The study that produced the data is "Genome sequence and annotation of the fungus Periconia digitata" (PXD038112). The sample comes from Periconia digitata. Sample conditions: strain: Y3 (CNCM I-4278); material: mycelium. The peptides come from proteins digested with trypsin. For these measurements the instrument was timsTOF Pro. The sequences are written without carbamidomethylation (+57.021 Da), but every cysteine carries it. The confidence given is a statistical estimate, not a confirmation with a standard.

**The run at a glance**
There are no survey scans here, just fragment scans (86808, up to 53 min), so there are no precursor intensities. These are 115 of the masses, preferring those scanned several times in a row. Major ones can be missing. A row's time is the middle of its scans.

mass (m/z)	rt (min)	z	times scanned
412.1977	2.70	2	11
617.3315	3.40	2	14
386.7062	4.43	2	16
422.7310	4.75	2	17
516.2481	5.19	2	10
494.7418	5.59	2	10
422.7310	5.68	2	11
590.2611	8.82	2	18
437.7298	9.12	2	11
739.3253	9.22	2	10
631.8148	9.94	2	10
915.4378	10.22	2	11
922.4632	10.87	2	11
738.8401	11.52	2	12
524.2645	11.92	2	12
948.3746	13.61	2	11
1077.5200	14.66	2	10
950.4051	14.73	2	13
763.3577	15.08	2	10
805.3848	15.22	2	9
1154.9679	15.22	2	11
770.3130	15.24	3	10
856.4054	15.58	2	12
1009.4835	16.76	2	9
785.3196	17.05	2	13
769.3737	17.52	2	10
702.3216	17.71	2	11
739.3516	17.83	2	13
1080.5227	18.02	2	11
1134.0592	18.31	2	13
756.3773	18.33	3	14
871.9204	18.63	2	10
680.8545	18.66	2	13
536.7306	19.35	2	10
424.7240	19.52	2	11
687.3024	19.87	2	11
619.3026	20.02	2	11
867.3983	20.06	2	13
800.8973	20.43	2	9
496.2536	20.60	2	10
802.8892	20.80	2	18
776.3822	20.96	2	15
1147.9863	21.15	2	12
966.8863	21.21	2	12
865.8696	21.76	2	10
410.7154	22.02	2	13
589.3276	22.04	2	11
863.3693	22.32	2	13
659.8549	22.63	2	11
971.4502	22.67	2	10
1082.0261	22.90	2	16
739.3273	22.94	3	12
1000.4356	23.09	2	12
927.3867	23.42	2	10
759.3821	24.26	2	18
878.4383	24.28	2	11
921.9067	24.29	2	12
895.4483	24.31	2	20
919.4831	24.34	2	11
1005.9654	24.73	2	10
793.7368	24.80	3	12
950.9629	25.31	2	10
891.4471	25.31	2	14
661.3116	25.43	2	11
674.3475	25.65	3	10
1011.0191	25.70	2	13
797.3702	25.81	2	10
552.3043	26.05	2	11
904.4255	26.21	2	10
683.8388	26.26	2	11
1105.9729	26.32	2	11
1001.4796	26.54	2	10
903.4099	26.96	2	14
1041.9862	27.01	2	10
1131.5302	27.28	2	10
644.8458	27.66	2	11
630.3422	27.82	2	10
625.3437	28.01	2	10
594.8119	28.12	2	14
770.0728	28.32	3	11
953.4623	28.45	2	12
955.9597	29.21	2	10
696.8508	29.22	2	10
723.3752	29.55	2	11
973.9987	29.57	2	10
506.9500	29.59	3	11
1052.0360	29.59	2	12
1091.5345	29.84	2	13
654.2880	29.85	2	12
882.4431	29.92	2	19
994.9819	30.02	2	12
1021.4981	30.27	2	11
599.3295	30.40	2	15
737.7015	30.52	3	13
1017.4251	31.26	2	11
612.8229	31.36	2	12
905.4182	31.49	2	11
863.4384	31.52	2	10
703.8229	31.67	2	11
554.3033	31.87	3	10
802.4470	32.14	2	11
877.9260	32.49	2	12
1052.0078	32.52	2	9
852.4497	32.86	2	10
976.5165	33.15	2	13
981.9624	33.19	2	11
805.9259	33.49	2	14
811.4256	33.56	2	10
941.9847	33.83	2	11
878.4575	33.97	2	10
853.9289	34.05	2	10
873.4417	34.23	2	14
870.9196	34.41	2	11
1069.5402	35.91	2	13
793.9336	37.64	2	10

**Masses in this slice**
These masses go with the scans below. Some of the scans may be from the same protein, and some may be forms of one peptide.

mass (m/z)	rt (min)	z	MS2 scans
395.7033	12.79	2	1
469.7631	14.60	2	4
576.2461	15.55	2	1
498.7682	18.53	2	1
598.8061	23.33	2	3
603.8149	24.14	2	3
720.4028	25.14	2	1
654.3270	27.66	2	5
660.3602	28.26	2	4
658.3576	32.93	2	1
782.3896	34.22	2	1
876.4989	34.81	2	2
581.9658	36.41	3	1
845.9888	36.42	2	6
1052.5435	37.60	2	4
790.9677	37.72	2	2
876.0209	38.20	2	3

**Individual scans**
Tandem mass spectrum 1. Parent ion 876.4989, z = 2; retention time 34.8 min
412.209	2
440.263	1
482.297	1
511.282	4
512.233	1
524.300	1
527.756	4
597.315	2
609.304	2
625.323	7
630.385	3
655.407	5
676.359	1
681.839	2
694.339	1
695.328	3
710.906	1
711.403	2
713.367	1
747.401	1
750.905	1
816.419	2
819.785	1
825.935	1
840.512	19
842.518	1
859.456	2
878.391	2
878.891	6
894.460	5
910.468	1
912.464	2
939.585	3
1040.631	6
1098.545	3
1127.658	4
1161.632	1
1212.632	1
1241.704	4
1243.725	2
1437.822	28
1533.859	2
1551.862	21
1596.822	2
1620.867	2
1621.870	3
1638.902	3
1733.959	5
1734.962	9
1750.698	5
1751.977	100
Fragment ions:
630.385,y6
840.512,y8
939.585,y9
1040.631,y10
1127.658,y11
1241.704,y12
1437.822,y14
1551.862,y15
1638.902,y16
412.209,b4
511.282,b5
625.323,b6
912.464,b9
710.906,y14-NH3^2
1533.859,y15-H2O
1620.867,y16-H2O
1621.870,y16-NH3
694.339,b7-H2O
695.328,b7-NH3
894.460,b9-H2O
1751.977,precursor
Putative IDs:
1. ISNPVNSTVPIAAEVLK (0.99)
From: Malate dehydrogenase (PDIGIT_LOCUS6296, A0A9W4XIV3)

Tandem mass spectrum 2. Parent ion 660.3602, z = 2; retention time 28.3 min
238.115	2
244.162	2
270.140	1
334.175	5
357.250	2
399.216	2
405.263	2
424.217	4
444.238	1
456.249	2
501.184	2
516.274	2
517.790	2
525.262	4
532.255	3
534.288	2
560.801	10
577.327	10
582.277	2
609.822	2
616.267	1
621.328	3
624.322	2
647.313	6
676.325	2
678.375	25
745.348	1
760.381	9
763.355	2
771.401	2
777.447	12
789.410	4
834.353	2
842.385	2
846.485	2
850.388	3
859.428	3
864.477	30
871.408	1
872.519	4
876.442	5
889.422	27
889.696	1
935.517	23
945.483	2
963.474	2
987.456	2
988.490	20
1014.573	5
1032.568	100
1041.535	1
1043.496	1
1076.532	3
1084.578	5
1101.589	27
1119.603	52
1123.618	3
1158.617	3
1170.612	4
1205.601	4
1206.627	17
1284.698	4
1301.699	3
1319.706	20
Fragment ions:
244.162,y2
357.250,y3
577.327,y5
678.375,y6
777.447,y7
864.477,y8
935.517,y9
1032.568,y10
1119.603,y11
1206.627,y12
456.249,b5
963.474,b10
846.485,y8-H2O
1014.573,y10-H2O
1101.589,y11-H2O
270.140,b3-H2O
525.262,b6-H2O
945.483,b10-H2O
1319.706,precursor
334.175,int GYL
Putative IDs:
1. ISSPASVTGYLPK (0.99)
From: Malate dehydrogenase (PDIGIT_LOCUS6296, A0A9W4XIV3)

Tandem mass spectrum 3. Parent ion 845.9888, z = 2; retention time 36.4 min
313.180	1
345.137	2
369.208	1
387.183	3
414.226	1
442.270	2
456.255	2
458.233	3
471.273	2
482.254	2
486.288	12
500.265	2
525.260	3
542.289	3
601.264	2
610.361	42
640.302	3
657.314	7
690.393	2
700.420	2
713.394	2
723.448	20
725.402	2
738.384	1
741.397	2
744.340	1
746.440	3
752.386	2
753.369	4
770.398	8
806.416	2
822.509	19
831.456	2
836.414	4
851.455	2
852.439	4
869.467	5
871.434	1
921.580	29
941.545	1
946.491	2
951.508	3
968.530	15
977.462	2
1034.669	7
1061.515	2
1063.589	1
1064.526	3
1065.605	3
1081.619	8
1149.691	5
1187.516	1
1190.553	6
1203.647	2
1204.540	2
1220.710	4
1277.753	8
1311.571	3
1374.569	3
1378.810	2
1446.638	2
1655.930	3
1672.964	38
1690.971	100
Fragment ions:
442.270,y4
610.361,y6
723.448,y7
822.509,y8
921.580,y9
1034.669,y10
1149.691,y11
1220.710,y12
1277.753,y13
1378.810,y14
746.440,y15^2
313.180,b3
414.226,b4
542.289,b6
657.314,b7
770.398,b8
869.467,b9
968.530,b10
1081.619,b11
525.260,b6-NH3
752.386,b8-H2O
753.369,b8-NH3
851.455,b9-H2O
852.439,b9-NH3
951.508,b10-NH3
1063.589,b11-H2O
1690.971,precursor
345.137,int TGAD
Putative IDs:
1. QALTGADIVVIPAGIPR (0.99)
From: Malate dehydrogenase (PDIGIT_LOCUS6296, A0A9W4XIV3)
Likely also present: GLDTIEDDMTIPLEK (2+), giving b4 387.183, y4 486.288, b5 500.265, y6 700.420, b7 744.340, y7 831.456, y9 1061.515, y10 1190.553

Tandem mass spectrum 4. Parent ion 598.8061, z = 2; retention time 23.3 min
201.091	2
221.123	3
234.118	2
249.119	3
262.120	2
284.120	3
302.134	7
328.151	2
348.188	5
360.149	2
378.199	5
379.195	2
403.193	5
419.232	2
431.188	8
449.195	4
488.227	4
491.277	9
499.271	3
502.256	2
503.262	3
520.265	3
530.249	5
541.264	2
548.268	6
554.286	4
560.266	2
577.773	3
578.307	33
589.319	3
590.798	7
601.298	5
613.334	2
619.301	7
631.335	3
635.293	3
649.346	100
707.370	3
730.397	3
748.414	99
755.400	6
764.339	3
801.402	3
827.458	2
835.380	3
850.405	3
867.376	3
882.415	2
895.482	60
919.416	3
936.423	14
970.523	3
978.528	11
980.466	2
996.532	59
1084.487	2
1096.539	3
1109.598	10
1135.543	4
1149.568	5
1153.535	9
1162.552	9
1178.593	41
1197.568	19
Fragment ions:
378.199,y4
491.277,y5
578.307,y6
649.346,y7
748.414,y8
895.482,y9
996.532,y10
201.091,b2
302.134,b3
449.195,b4
548.268,b5
619.301,b6
631.335,y7-H2O
730.397,y8-H2O
978.528,y10-H2O
554.286,y11-H2O^2
284.120,b3-H2O
431.188,b4-H2O
530.249,b5-H2O
601.298,b6-H2O
801.402,b8-H2O
249.119,int TF
348.188,int TFV
Putative IDs:
1. AETFVASLSGSK (0.99)
From: Malate dehydrogenase (PDIGIT_LOCUS6296, A0A9W4XIV3)

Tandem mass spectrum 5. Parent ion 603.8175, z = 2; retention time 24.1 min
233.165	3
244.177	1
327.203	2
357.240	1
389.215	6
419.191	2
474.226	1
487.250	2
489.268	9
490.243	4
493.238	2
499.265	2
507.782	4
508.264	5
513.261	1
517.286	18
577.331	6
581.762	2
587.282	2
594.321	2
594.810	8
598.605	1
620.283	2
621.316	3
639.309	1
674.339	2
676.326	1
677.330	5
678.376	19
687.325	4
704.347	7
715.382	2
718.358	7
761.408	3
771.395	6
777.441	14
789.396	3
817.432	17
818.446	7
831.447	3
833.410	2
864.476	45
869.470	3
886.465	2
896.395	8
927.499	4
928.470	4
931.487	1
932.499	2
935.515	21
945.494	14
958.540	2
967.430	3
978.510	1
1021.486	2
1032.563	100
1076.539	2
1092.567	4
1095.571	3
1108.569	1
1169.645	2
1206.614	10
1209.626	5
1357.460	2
Against scan 2, the neutral mass is about 113.09 Da lighter. Shared peaks include scan 2's y5, y6, y7, y8, y9 and y10.
Fragment ions:
577.331,y5
678.376,y6
777.441,y7
864.476,y8
935.515,y9
1032.563,y10
687.325,b8
507.782,y10-H2O^2
594.810,precursor-H2O^2
513.261,int PASVTG
Putative IDs:
1. SSPASVTGYLPK (0.99)
From: Malate dehydrogenase (PDIGIT_LOCUS6296, A0A9W4XIV3)

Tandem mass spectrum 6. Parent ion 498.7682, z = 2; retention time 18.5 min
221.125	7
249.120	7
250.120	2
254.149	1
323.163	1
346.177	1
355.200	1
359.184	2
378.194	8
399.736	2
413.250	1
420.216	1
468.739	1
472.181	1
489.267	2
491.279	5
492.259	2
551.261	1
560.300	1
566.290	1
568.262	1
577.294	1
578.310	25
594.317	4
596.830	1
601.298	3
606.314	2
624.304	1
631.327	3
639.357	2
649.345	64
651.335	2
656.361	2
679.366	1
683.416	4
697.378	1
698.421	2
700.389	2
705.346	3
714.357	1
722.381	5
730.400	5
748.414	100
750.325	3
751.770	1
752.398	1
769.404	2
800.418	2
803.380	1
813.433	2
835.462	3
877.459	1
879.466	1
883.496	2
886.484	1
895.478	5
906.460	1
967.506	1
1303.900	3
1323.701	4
Compared with scan 4, this peptide measures about 200.08 Da lighter. The peaks in common include scan 4's y4, y5, y6, y7, y8 and y9. Shifted by that mass: that scan's b4 to 249.120 (b2 here).
Fragment ions:
378.194,y4
491.279,y5
578.310,y6
649.345,y7
748.414,y8
895.478,y9
249.120,b2
560.300,y6-H2O
631.327,y7-H2O
730.400,y8-H2O
877.459,y9-H2O
221.125,a2
Putative IDs:
1. TFVASLSGSK (0.99)
From: Malate dehydrogenase (PDIGIT_LOCUS6296, A0A9W4XIV3)

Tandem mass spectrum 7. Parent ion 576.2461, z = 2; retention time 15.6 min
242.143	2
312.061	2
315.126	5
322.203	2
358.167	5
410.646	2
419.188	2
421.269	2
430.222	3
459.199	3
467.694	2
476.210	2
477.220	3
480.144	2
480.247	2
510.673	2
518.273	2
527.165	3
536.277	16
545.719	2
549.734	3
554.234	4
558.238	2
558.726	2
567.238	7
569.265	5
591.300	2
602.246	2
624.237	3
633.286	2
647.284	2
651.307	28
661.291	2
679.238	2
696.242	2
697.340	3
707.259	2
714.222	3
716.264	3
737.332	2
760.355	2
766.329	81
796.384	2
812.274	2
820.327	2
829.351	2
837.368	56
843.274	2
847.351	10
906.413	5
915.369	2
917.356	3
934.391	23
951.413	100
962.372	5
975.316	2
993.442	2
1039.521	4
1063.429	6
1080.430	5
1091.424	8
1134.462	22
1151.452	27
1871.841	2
Fragment ions:
536.277,y4
651.307,y5
766.329,y6
837.368,y7
419.188,y7^2
951.413,y8
476.210,y8^2
315.126,b3
518.273,y4-H2O
633.286,y5-H2O
934.391,y8-NH3
467.694,y8-NH3^2
1063.429,y9-NH3
714.222,b7-NH3
567.238,precursor-H2O^2
Putative IDs:
1. AENADDDVFR (0.99)
From: Serine/threonine-protein kinase RIO1 (PDIGIT_LOCUS3229, A0A9W4U889)

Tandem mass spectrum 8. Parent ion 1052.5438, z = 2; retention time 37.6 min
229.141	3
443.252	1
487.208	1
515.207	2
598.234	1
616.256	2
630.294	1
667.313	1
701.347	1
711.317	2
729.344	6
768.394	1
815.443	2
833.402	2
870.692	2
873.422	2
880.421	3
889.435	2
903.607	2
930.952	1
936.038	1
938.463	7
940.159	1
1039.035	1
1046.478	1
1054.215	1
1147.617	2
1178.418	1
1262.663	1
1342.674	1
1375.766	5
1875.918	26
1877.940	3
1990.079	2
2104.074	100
Fragment ions:
815.443,y8
1375.766,y14
1990.079,y20
515.207,b5
616.256,b6
729.344,b7
1875.918,b19
938.463,b19^2
711.317,b7-H2O
880.421,b18-NH3^2
701.347,a7
2104.074,precursor
443.252,int ETIV
Putative IDs:
1. NPSDTTIPVIGGHSGETIVPL (0.90)
From: Malate dehydrogenase (PDIGIT_LOCUS6296, A0A9W4XIV3)

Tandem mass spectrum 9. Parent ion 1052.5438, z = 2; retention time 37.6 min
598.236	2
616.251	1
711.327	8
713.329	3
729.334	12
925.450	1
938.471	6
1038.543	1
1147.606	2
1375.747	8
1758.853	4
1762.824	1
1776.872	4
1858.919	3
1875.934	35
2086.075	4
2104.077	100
Same precursor as scan 8 and at about the same time. Recurring here: that scan's b6, b7, b19, b19^2 and y14.
Fragment ions:
1375.747,y14
616.251,b6
729.334,b7
925.450,b9
1038.543,b10
1776.872,b18
1875.934,b19
938.471,b19^2
598.236,b6-H2O
711.327,b7-H2O
1758.853,b18-H2O
1858.919,b19-NH3
2104.077,precursor
Putative IDs:
1. NPSDTTIPVIGGHSGETIVPL (0.90)
From: Malate dehydrogenase (PDIGIT_LOCUS6296, A0A9W4XIV3)

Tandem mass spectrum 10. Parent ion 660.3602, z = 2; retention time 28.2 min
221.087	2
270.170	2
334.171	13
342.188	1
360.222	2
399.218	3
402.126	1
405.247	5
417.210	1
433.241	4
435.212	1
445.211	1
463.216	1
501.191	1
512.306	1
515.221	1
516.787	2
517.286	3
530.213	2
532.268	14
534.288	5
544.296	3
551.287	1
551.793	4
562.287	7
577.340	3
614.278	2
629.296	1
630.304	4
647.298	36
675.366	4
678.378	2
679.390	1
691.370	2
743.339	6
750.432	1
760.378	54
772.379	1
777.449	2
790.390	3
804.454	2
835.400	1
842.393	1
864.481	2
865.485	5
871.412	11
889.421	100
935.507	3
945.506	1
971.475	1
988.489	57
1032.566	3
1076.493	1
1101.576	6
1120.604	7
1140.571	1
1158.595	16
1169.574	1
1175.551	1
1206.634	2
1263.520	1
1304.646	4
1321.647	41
The same precursor as scan 2 and at about the same time. The peaks in common include that scan's y5, y6, y7, y8, y9, y10 and y12.
Fragment ions:
577.340,y5
678.378,y6
777.449,y7
864.481,y8
935.507,y9
1032.566,y10
516.787,y10^2
1206.634,y12
1101.576,y11-H2O
551.793,y11-NH3^2
Putative IDs:
1. ISSPASVTGYLPK (0.85)
2. something else (0.15)
From: Malate dehydrogenase (PDIGIT_LOCUS6296, A0A9W4XIV3)

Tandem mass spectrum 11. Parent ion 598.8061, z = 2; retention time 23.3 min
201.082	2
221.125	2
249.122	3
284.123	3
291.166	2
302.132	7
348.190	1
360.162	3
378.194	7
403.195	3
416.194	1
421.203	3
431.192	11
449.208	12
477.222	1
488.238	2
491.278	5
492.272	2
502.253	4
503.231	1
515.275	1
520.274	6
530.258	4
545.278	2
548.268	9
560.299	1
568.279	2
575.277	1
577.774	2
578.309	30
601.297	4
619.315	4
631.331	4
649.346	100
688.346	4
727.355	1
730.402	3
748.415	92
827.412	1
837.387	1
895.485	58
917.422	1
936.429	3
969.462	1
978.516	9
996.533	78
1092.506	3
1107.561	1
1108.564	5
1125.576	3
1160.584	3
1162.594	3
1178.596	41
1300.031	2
The same precursor as scan 4 and at about the same time. Shared peaks include that scan's b6, y4, y5, y6, y7, y8, y9 and y10.
Fragment ions:
291.166,y3
378.194,y4
491.278,y5
578.309,y6
649.346,y7
748.415,y8
895.485,y9
996.533,y10
1125.576,y11
201.082,b2
302.132,b3
449.208,b4
548.268,b5
619.315,b6
560.299,y6-H2O
631.331,y7-H2O
730.402,y8-H2O
978.516,y10-H2O
1107.561,y11-H2O
1108.564,y11-NH3
284.123,b3-H2O
431.192,b4-H2O
530.258,b5-H2O
601.297,b6-H2O
421.203,a4
520.274,a5
221.125,int TF-CO
249.122,int TF
348.190,int TFV
Putative IDs:
1. AETFVASLSGSK (0.99)
From: Malate dehydrogenase (PDIGIT_LOCUS6296, A0A9W4XIV3)

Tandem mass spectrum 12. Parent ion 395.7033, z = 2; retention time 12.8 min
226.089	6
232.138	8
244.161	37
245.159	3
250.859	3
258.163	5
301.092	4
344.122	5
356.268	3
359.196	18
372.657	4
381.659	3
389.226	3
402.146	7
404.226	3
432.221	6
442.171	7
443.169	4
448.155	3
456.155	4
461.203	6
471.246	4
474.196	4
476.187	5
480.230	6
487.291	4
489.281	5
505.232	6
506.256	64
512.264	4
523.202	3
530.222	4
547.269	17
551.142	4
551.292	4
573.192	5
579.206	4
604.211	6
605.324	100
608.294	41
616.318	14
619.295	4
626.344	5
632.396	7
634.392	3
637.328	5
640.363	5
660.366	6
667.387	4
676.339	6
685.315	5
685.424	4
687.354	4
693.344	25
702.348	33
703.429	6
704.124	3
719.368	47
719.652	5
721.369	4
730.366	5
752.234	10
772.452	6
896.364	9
Fragment ions:
244.161,y2
506.256,y4
605.324,y5
719.368,y6
432.221,b4
702.348,y6-NH3
530.222,b5-NH3
404.226,a4
Putative IDs:
1. ANVFDPK (0.99)
From: Malate dehydrogenase (PDIGIT_LOCUS6296, A0A9W4XIV3)

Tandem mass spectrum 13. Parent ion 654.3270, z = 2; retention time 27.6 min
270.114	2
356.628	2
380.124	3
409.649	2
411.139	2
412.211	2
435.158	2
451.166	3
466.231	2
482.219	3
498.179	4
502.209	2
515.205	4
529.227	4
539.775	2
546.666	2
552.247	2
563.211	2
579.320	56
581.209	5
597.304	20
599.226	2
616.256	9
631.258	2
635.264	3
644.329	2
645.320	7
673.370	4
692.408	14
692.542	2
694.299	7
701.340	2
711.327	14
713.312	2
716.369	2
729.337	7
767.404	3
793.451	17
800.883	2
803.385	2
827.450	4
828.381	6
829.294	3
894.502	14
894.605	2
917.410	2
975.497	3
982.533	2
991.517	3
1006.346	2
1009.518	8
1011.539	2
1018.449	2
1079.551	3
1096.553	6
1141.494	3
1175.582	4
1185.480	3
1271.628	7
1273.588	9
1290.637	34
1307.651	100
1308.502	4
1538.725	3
Against scan 8, this peptide measures about 796.43 Da lighter. Shared peaks include scan 8's b5, b6 and b7. Moved by the same mass: that scan's y14 to 579.320 (y6 here).
Fragment ions:
270.114,y3
579.320,y6
692.408,y7
793.451,y8
894.502,y9
1009.518,y10
1096.553,y11
597.304,y12^2
515.205,b5
616.256,b6
729.337,b7
991.517,y10-H2O
539.775,y11-H2O^2
1175.582,y12-H2O
498.179,b5-NH3
599.226,b6-NH3
711.327,b7-H2O
701.340,a7
645.320,precursor-H2O^2
1307.651,precursor
502.209,int PSDTT
Putative IDs:
1. NPSDTTIPVIGGH (0.99)
From: Malate dehydrogenase (PDIGIT_LOCUS6296, A0A9W4XIV3)

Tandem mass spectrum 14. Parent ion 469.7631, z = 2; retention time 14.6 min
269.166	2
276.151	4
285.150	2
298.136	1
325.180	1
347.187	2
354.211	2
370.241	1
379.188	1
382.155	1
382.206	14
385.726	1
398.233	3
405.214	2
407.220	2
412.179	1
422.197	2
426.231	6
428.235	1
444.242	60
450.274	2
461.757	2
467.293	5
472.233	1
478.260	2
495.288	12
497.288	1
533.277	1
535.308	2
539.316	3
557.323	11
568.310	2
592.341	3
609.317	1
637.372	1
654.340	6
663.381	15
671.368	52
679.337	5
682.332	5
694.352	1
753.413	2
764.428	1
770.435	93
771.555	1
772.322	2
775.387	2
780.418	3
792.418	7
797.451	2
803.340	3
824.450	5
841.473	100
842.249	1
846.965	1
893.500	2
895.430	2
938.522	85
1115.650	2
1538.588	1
Fragment ions:
276.151,y2
347.187,y3
444.242,y4
557.323,y5
671.368,y6
770.435,y7
385.726,y7^2
841.473,y8
382.206,b4
495.288,b5
592.341,b6
663.381,b7
792.418,b8
426.231,y4-H2O
539.316,y5-H2O
654.340,y6-NH3
753.413,y7-NH3
824.450,y8-NH3
478.260,b5-NH3
775.387,b8-NH3
354.211,a4
467.293,a5
764.428,a8
938.522,precursor
298.136,int PAE
Putative IDs:
1. PAVNIPAEK (0.99)
From: Malate dehydrogenase (PDIGIT_LOCUS6296, A0A9W4XIV3)

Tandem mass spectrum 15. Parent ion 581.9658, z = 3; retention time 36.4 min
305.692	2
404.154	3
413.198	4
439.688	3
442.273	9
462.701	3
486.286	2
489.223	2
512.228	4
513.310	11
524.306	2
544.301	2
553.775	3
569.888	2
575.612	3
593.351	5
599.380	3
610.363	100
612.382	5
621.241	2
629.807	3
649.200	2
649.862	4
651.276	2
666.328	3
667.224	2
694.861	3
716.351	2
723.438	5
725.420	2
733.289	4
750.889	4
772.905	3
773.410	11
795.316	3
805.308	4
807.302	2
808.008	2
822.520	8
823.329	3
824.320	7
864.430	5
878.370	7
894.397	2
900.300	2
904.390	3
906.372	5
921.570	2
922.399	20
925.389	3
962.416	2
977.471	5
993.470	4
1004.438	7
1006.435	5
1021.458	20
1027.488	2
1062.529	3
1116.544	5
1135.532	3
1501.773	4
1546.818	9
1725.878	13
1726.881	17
Compared with scan 3, this peptide measures about 52.91 Da heavier. The peaks in common include that scan's y4, y6, y7, y8 and y9. Shifted by that mass, divided by the ion's charge: scan 3's b8 to 823.329, b9 to 922.399, b10 to 1021.458, y15^2 to 772.905.
Fragment ions:
442.273,y4
513.310,y5
610.363,y6
305.692,y6^2
723.438,y7
822.520,y8
921.570,y9
716.351,y14^2
772.905,y15^2
823.329,b8
922.399,b9
1021.458,b10
593.351,y6-NH3
805.308,b8-H2O
904.390,b9-H2O
1004.438,b10-NH3
1116.544,b11-H2O
795.316,a8
Putative IDs:
1. QALTGADIVVIPAGIPR + an iron(III) ion in place of three protons (+52.911 Da) (site open) (0.90)
From: Malate dehydrogenase (PDIGIT_LOCUS6296, A0A9W4XIV3)

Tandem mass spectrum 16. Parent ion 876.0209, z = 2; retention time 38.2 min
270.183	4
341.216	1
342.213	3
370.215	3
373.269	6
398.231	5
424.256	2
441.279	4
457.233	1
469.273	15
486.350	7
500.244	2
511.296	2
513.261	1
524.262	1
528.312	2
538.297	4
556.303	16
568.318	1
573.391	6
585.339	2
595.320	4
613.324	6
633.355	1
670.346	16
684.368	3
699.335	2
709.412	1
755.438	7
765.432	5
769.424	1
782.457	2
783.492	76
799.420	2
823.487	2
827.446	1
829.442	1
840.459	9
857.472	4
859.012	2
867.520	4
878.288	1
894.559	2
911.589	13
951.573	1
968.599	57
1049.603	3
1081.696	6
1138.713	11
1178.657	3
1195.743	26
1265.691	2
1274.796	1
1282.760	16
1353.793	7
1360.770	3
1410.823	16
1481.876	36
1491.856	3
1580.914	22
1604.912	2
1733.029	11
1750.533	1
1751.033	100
Fragment ions:
573.391,y5
911.589,y8
968.599,y9
1081.696,y10
1138.713,y11
1195.743,y12
1282.760,y13
1353.793,y14
1410.823,y15
1481.876,y16
1580.914,y17
270.183,b3
341.216,b4
398.231,b5
469.273,b6
556.303,b7
613.324,b8
670.346,b9
840.459,b11
1178.657,b14
1265.691,b15
1491.856,b17
1604.912,b18
894.559,y8-NH3
951.573,y9-NH3
782.457,y17-NH3^2
538.297,b7-H2O
595.320,b8-H2O
765.432,b10-H2O
1360.770,b16-H2O
441.279,a6
528.312,a7
867.520,precursor-NH3^2
1751.033,precursor
Putative IDs:
1. AVVAGASGGIGQPLSLLLK (0.99)
From: Malate dehydrogenase (PDIGIT_LOCUS6296, A0A9W4XIV3)

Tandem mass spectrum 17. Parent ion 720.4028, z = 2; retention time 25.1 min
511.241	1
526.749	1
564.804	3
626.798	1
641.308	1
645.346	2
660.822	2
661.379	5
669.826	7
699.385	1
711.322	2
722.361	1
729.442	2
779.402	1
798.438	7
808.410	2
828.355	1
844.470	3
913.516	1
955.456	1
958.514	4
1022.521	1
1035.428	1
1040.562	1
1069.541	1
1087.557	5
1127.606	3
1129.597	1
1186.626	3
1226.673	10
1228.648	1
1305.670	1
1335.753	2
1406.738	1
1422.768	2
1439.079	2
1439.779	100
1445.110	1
Fragment ions:
661.379,y7
798.438,y8
1040.562,y10
1127.606,y11
1226.673,y12
779.402,b7
511.241,b5-H2O
1439.779,precursor
Putative IDs:
1. NVVSEIHGVISTGK (0.90)
From: Serine/threonine-protein kinase RIO1 (PDIGIT_LOCUS3229, A0A9W4U889)

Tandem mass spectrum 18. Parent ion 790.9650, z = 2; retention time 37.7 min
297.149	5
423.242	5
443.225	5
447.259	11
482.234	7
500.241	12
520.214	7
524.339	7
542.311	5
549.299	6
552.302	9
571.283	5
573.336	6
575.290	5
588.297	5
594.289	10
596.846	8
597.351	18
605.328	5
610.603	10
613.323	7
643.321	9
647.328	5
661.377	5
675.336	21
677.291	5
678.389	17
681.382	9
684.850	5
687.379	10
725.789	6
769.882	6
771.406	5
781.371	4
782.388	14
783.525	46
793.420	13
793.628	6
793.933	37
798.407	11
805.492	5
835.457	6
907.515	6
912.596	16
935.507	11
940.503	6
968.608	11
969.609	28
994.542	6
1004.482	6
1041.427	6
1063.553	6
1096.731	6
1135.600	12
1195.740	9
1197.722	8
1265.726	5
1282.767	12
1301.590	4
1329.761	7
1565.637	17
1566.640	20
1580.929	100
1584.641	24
Against scan 16, this peptide measures about 170.11 Da lighter. The peaks in common include that scan's y9, y12 and y13. Shifted by that mass: that scan's b9 to 500.241 (b7 here).
Fragment ions:
783.525,y7
968.608,y9
1195.740,y12
1282.767,y13
443.225,b6
500.241,b7
613.323,b8
798.407,b10
1265.726,y13-NH3
482.234,b7-H2O
781.371,b10-NH3
1580.929,precursor
Putative IDs:
1. VAGASGGIGQPLSLLLK (0.90)
From: Malate dehydrogenase (PDIGIT_LOCUS6296, A0A9W4XIV3)

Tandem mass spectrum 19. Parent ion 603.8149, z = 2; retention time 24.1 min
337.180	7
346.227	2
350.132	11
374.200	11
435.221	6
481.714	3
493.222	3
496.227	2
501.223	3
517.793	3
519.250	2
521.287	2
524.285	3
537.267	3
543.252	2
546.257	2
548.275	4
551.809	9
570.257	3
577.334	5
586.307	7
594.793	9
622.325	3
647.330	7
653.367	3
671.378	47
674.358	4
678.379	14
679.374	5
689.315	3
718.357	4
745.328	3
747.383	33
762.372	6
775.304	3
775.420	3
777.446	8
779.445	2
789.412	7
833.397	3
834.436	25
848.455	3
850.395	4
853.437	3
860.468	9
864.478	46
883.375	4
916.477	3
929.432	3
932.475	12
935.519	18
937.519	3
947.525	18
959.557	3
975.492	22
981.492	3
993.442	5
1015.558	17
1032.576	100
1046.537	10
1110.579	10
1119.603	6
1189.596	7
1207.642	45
Same precursor as scan 5 and at about the same time. The peaks in common include that scan's y5, y6, y7, y8, y9 and y10.
Fragment ions:
577.334,y5
678.379,y6
777.446,y7
864.478,y8
935.519,y9
1032.576,y10
1119.603,y11
850.395,b9
1015.558,y10-NH3
435.221,int TGYL
Putative IDs:
1. SSPASVTGYLPK (0.99)
From: Malate dehydrogenase (PDIGIT_LOCUS6296, A0A9W4XIV3)

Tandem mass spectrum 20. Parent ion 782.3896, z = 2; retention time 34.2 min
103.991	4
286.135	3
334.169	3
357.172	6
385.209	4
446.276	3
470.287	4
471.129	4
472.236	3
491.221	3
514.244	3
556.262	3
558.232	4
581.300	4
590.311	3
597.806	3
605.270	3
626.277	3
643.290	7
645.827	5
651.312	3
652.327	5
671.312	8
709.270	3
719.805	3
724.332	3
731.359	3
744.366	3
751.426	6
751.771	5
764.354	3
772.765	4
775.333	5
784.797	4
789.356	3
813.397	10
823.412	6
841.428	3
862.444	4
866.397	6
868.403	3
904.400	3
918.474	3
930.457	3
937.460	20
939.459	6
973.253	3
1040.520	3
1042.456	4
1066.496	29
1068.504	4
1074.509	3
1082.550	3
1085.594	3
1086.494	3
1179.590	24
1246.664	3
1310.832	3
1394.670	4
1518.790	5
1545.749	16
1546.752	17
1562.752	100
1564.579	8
Fragment ions:
652.327,y5
937.460,y8
1066.496,y9
1179.590,y10
286.135,b3
385.209,b4
813.397,b8
1040.520,b10
581.300,y10-H2O^2
Putative IDs:
1. GIDVIEADVQTEFK (0.99)
From: Serine/threonine-protein kinase RIO1 (PDIGIT_LOCUS3229, A0A9W4U889)

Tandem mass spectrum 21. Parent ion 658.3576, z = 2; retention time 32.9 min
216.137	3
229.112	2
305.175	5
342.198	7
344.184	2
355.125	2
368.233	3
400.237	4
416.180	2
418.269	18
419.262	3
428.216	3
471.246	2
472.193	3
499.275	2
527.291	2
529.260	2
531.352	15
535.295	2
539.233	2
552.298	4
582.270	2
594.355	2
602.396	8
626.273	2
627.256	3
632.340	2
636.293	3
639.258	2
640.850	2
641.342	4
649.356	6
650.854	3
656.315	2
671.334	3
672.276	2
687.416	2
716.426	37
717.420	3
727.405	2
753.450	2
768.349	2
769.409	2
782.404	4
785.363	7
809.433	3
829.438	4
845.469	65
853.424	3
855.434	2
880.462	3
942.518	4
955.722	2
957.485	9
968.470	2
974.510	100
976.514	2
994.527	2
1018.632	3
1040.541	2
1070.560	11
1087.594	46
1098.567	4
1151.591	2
Fragment ions:
418.269,y4
531.352,y5
602.396,y6
716.426,y7
845.469,y8
974.510,y9
1087.594,y10
342.198,b3
471.246,b4
785.363,b7
1098.567,b10
957.485,y9-NH3
1070.560,y10-NH3
535.295,y10-H2O^2
582.270,b5-H2O
768.349,b7-NH3
994.527,b9-NH3
1151.591,b11-H2O
649.356,precursor-H2O^2
Putative IDs:
1. DLLEENAILSAK (0.99)
From: Serine/threonine-protein kinase RIO1 (PDIGIT_LOCUS3229, A0A9W4U889)

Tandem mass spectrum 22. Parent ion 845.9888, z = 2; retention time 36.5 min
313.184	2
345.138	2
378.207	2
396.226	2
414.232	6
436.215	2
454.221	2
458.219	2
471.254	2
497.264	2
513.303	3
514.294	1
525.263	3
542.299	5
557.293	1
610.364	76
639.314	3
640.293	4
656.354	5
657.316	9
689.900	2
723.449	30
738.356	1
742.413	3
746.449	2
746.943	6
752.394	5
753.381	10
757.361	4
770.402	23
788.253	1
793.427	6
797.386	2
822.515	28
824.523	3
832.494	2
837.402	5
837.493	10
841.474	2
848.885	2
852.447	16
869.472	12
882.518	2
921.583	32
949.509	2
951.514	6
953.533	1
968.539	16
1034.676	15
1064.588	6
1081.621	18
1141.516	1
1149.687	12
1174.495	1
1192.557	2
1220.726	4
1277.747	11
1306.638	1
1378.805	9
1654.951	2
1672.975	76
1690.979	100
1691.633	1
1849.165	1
Same precursor as scan 3 and at about the same time. Recurring here: that scan's y8, y9, y10, y11, y12, y13, y14 and y15^2.
Fragment ions:
610.364,y6
723.449,y7
822.515,y8
921.583,y9
1034.676,y10
1149.687,y11
1220.726,y12
1277.747,y13
1378.805,y14
689.900,y14^2
746.449,y15^2
313.184,b3
414.232,b4
471.254,b5
542.299,b6
657.316,b7
770.402,b8
869.472,b9
968.539,b10
1081.621,b11
396.226,b4-H2O
454.221,b5-NH3
525.263,b6-NH3
639.314,b7-H2O
640.293,b7-NH3
752.394,b8-H2O
753.381,b8-NH3
852.447,b9-NH3
951.514,b10-NH3
1064.588,b11-NH3
514.294,a6
841.474,a9
837.493,precursor-NH3^2
1690.979,precursor
345.138,int TGAD
Putative IDs:
1. QALTGADIVVIPAGIPR (0.99)
From: Malate dehydrogenase (PDIGIT_LOCUS6296, A0A9W4XIV3)

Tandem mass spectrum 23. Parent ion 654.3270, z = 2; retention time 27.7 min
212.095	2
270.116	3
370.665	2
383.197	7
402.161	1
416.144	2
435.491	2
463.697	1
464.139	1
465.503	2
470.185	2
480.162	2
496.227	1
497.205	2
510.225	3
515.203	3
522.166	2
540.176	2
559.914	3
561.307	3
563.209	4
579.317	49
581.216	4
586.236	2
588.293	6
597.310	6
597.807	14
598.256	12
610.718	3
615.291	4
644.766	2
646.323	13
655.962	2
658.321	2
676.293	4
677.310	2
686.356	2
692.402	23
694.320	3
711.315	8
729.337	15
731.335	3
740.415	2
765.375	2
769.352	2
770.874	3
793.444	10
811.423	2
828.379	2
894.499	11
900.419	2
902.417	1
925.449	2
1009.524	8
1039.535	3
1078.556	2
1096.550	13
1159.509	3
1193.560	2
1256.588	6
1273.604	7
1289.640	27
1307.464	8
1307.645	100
The same precursor as scan 13 and at about the same time. The peaks in common include scan 13's y3, y6, y7, y8, y9, y10, y11 and y12^2.
Fragment ions:
270.116,y3
383.197,y4
579.317,y6
692.402,y7
793.444,y8
894.499,y9
1009.524,y10
1096.550,y11
597.310,y12^2
515.203,b5
729.337,b7
925.449,b9
1078.556,y11-H2O
588.293,y12-H2O^2
711.315,b7-H2O
1307.645,precursor
615.291,int PSDTTI
Putative IDs:
1. NPSDTTIPVIGGH (0.99)
From: Malate dehydrogenase (PDIGIT_LOCUS6296, A0A9W4XIV3)

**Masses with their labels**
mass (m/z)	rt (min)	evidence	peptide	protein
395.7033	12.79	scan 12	ANVFDPK	Malate dehydrogenase (A0A9W4XIV3)
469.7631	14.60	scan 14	PAVNIPAEK	Malate dehydrogenase (A0A9W4XIV3)
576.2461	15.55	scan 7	AENADDDVFR	Serine/threonine-protein kinase RIO1 (A0A9W4U889)
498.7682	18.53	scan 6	TFVASLSGSK	Malate dehydrogenase (A0A9W4XIV3)
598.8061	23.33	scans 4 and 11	AETFVASLSGSK	Malate dehydrogenase (A0A9W4XIV3)
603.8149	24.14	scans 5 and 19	SSPASVTGYLPK	Malate dehydrogenase (A0A9W4XIV3)
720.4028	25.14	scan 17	NVVSEIHGVISTGK	Serine/threonine-protein kinase RIO1 (A0A9W4U889)
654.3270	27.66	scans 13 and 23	NPSDTTIPVIGGH	Malate dehydrogenase (A0A9W4XIV3)
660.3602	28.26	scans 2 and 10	ISSPASVTGYLPK	Malate dehydrogenase (A0A9W4XIV3)
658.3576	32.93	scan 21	DLLEENAILSAK	Serine/threonine-protein kinase RIO1 (A0A9W4U889)
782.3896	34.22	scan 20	GIDVIEADVQTEFK	Serine/threonine-protein kinase RIO1 (A0A9W4U889)
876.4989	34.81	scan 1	ISNPVNSTVPIAAEVLK	Malate dehydrogenase (A0A9W4XIV3)
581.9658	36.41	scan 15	QALTGADIVVIPAGIPR with an iron(III) ion in place of three protons (+52.911 Da); the site is not settled	Malate dehydrogenase (A0A9W4XIV3)
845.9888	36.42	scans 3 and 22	QALTGADIVVIPAGIPR	Malate dehydrogenase (A0A9W4XIV3)
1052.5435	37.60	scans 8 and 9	NPSDTTIPVIGGHSGETIVPL	Malate dehydrogenase (A0A9W4XIV3)
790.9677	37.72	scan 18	VAGASGGIGQPLSLLLK	Malate dehydrogenase (A0A9W4XIV3)
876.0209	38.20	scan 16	AVVAGASGGIGQPLSLLLK	Malate dehydrogenase (A0A9W4XIV3)

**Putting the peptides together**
- Scans 1, 2, 3, 4, 5, 6, 8, 9, 10, 11, 12, 13, 14, 15, 16, 18, 19, 22 and 23: 12 peptides of Malate dehydrogenase (PDIGIT_LOCUS6296, A0A9W4XIV3). These scans cover residues 4-22, 48-60, 66-82, 118-134, 136-142, 155-187 and 193-201 of its 330 residues.
- Scans 7, 17, 20 and 21: 4 peptides of Serine/threonine-protein kinase RIO1 (PDIGIT_LOCUS3229, A0A9W4U889). These scans cover residues 60-71, 92-105, 644-657 and 898-907 of its 1027 residues.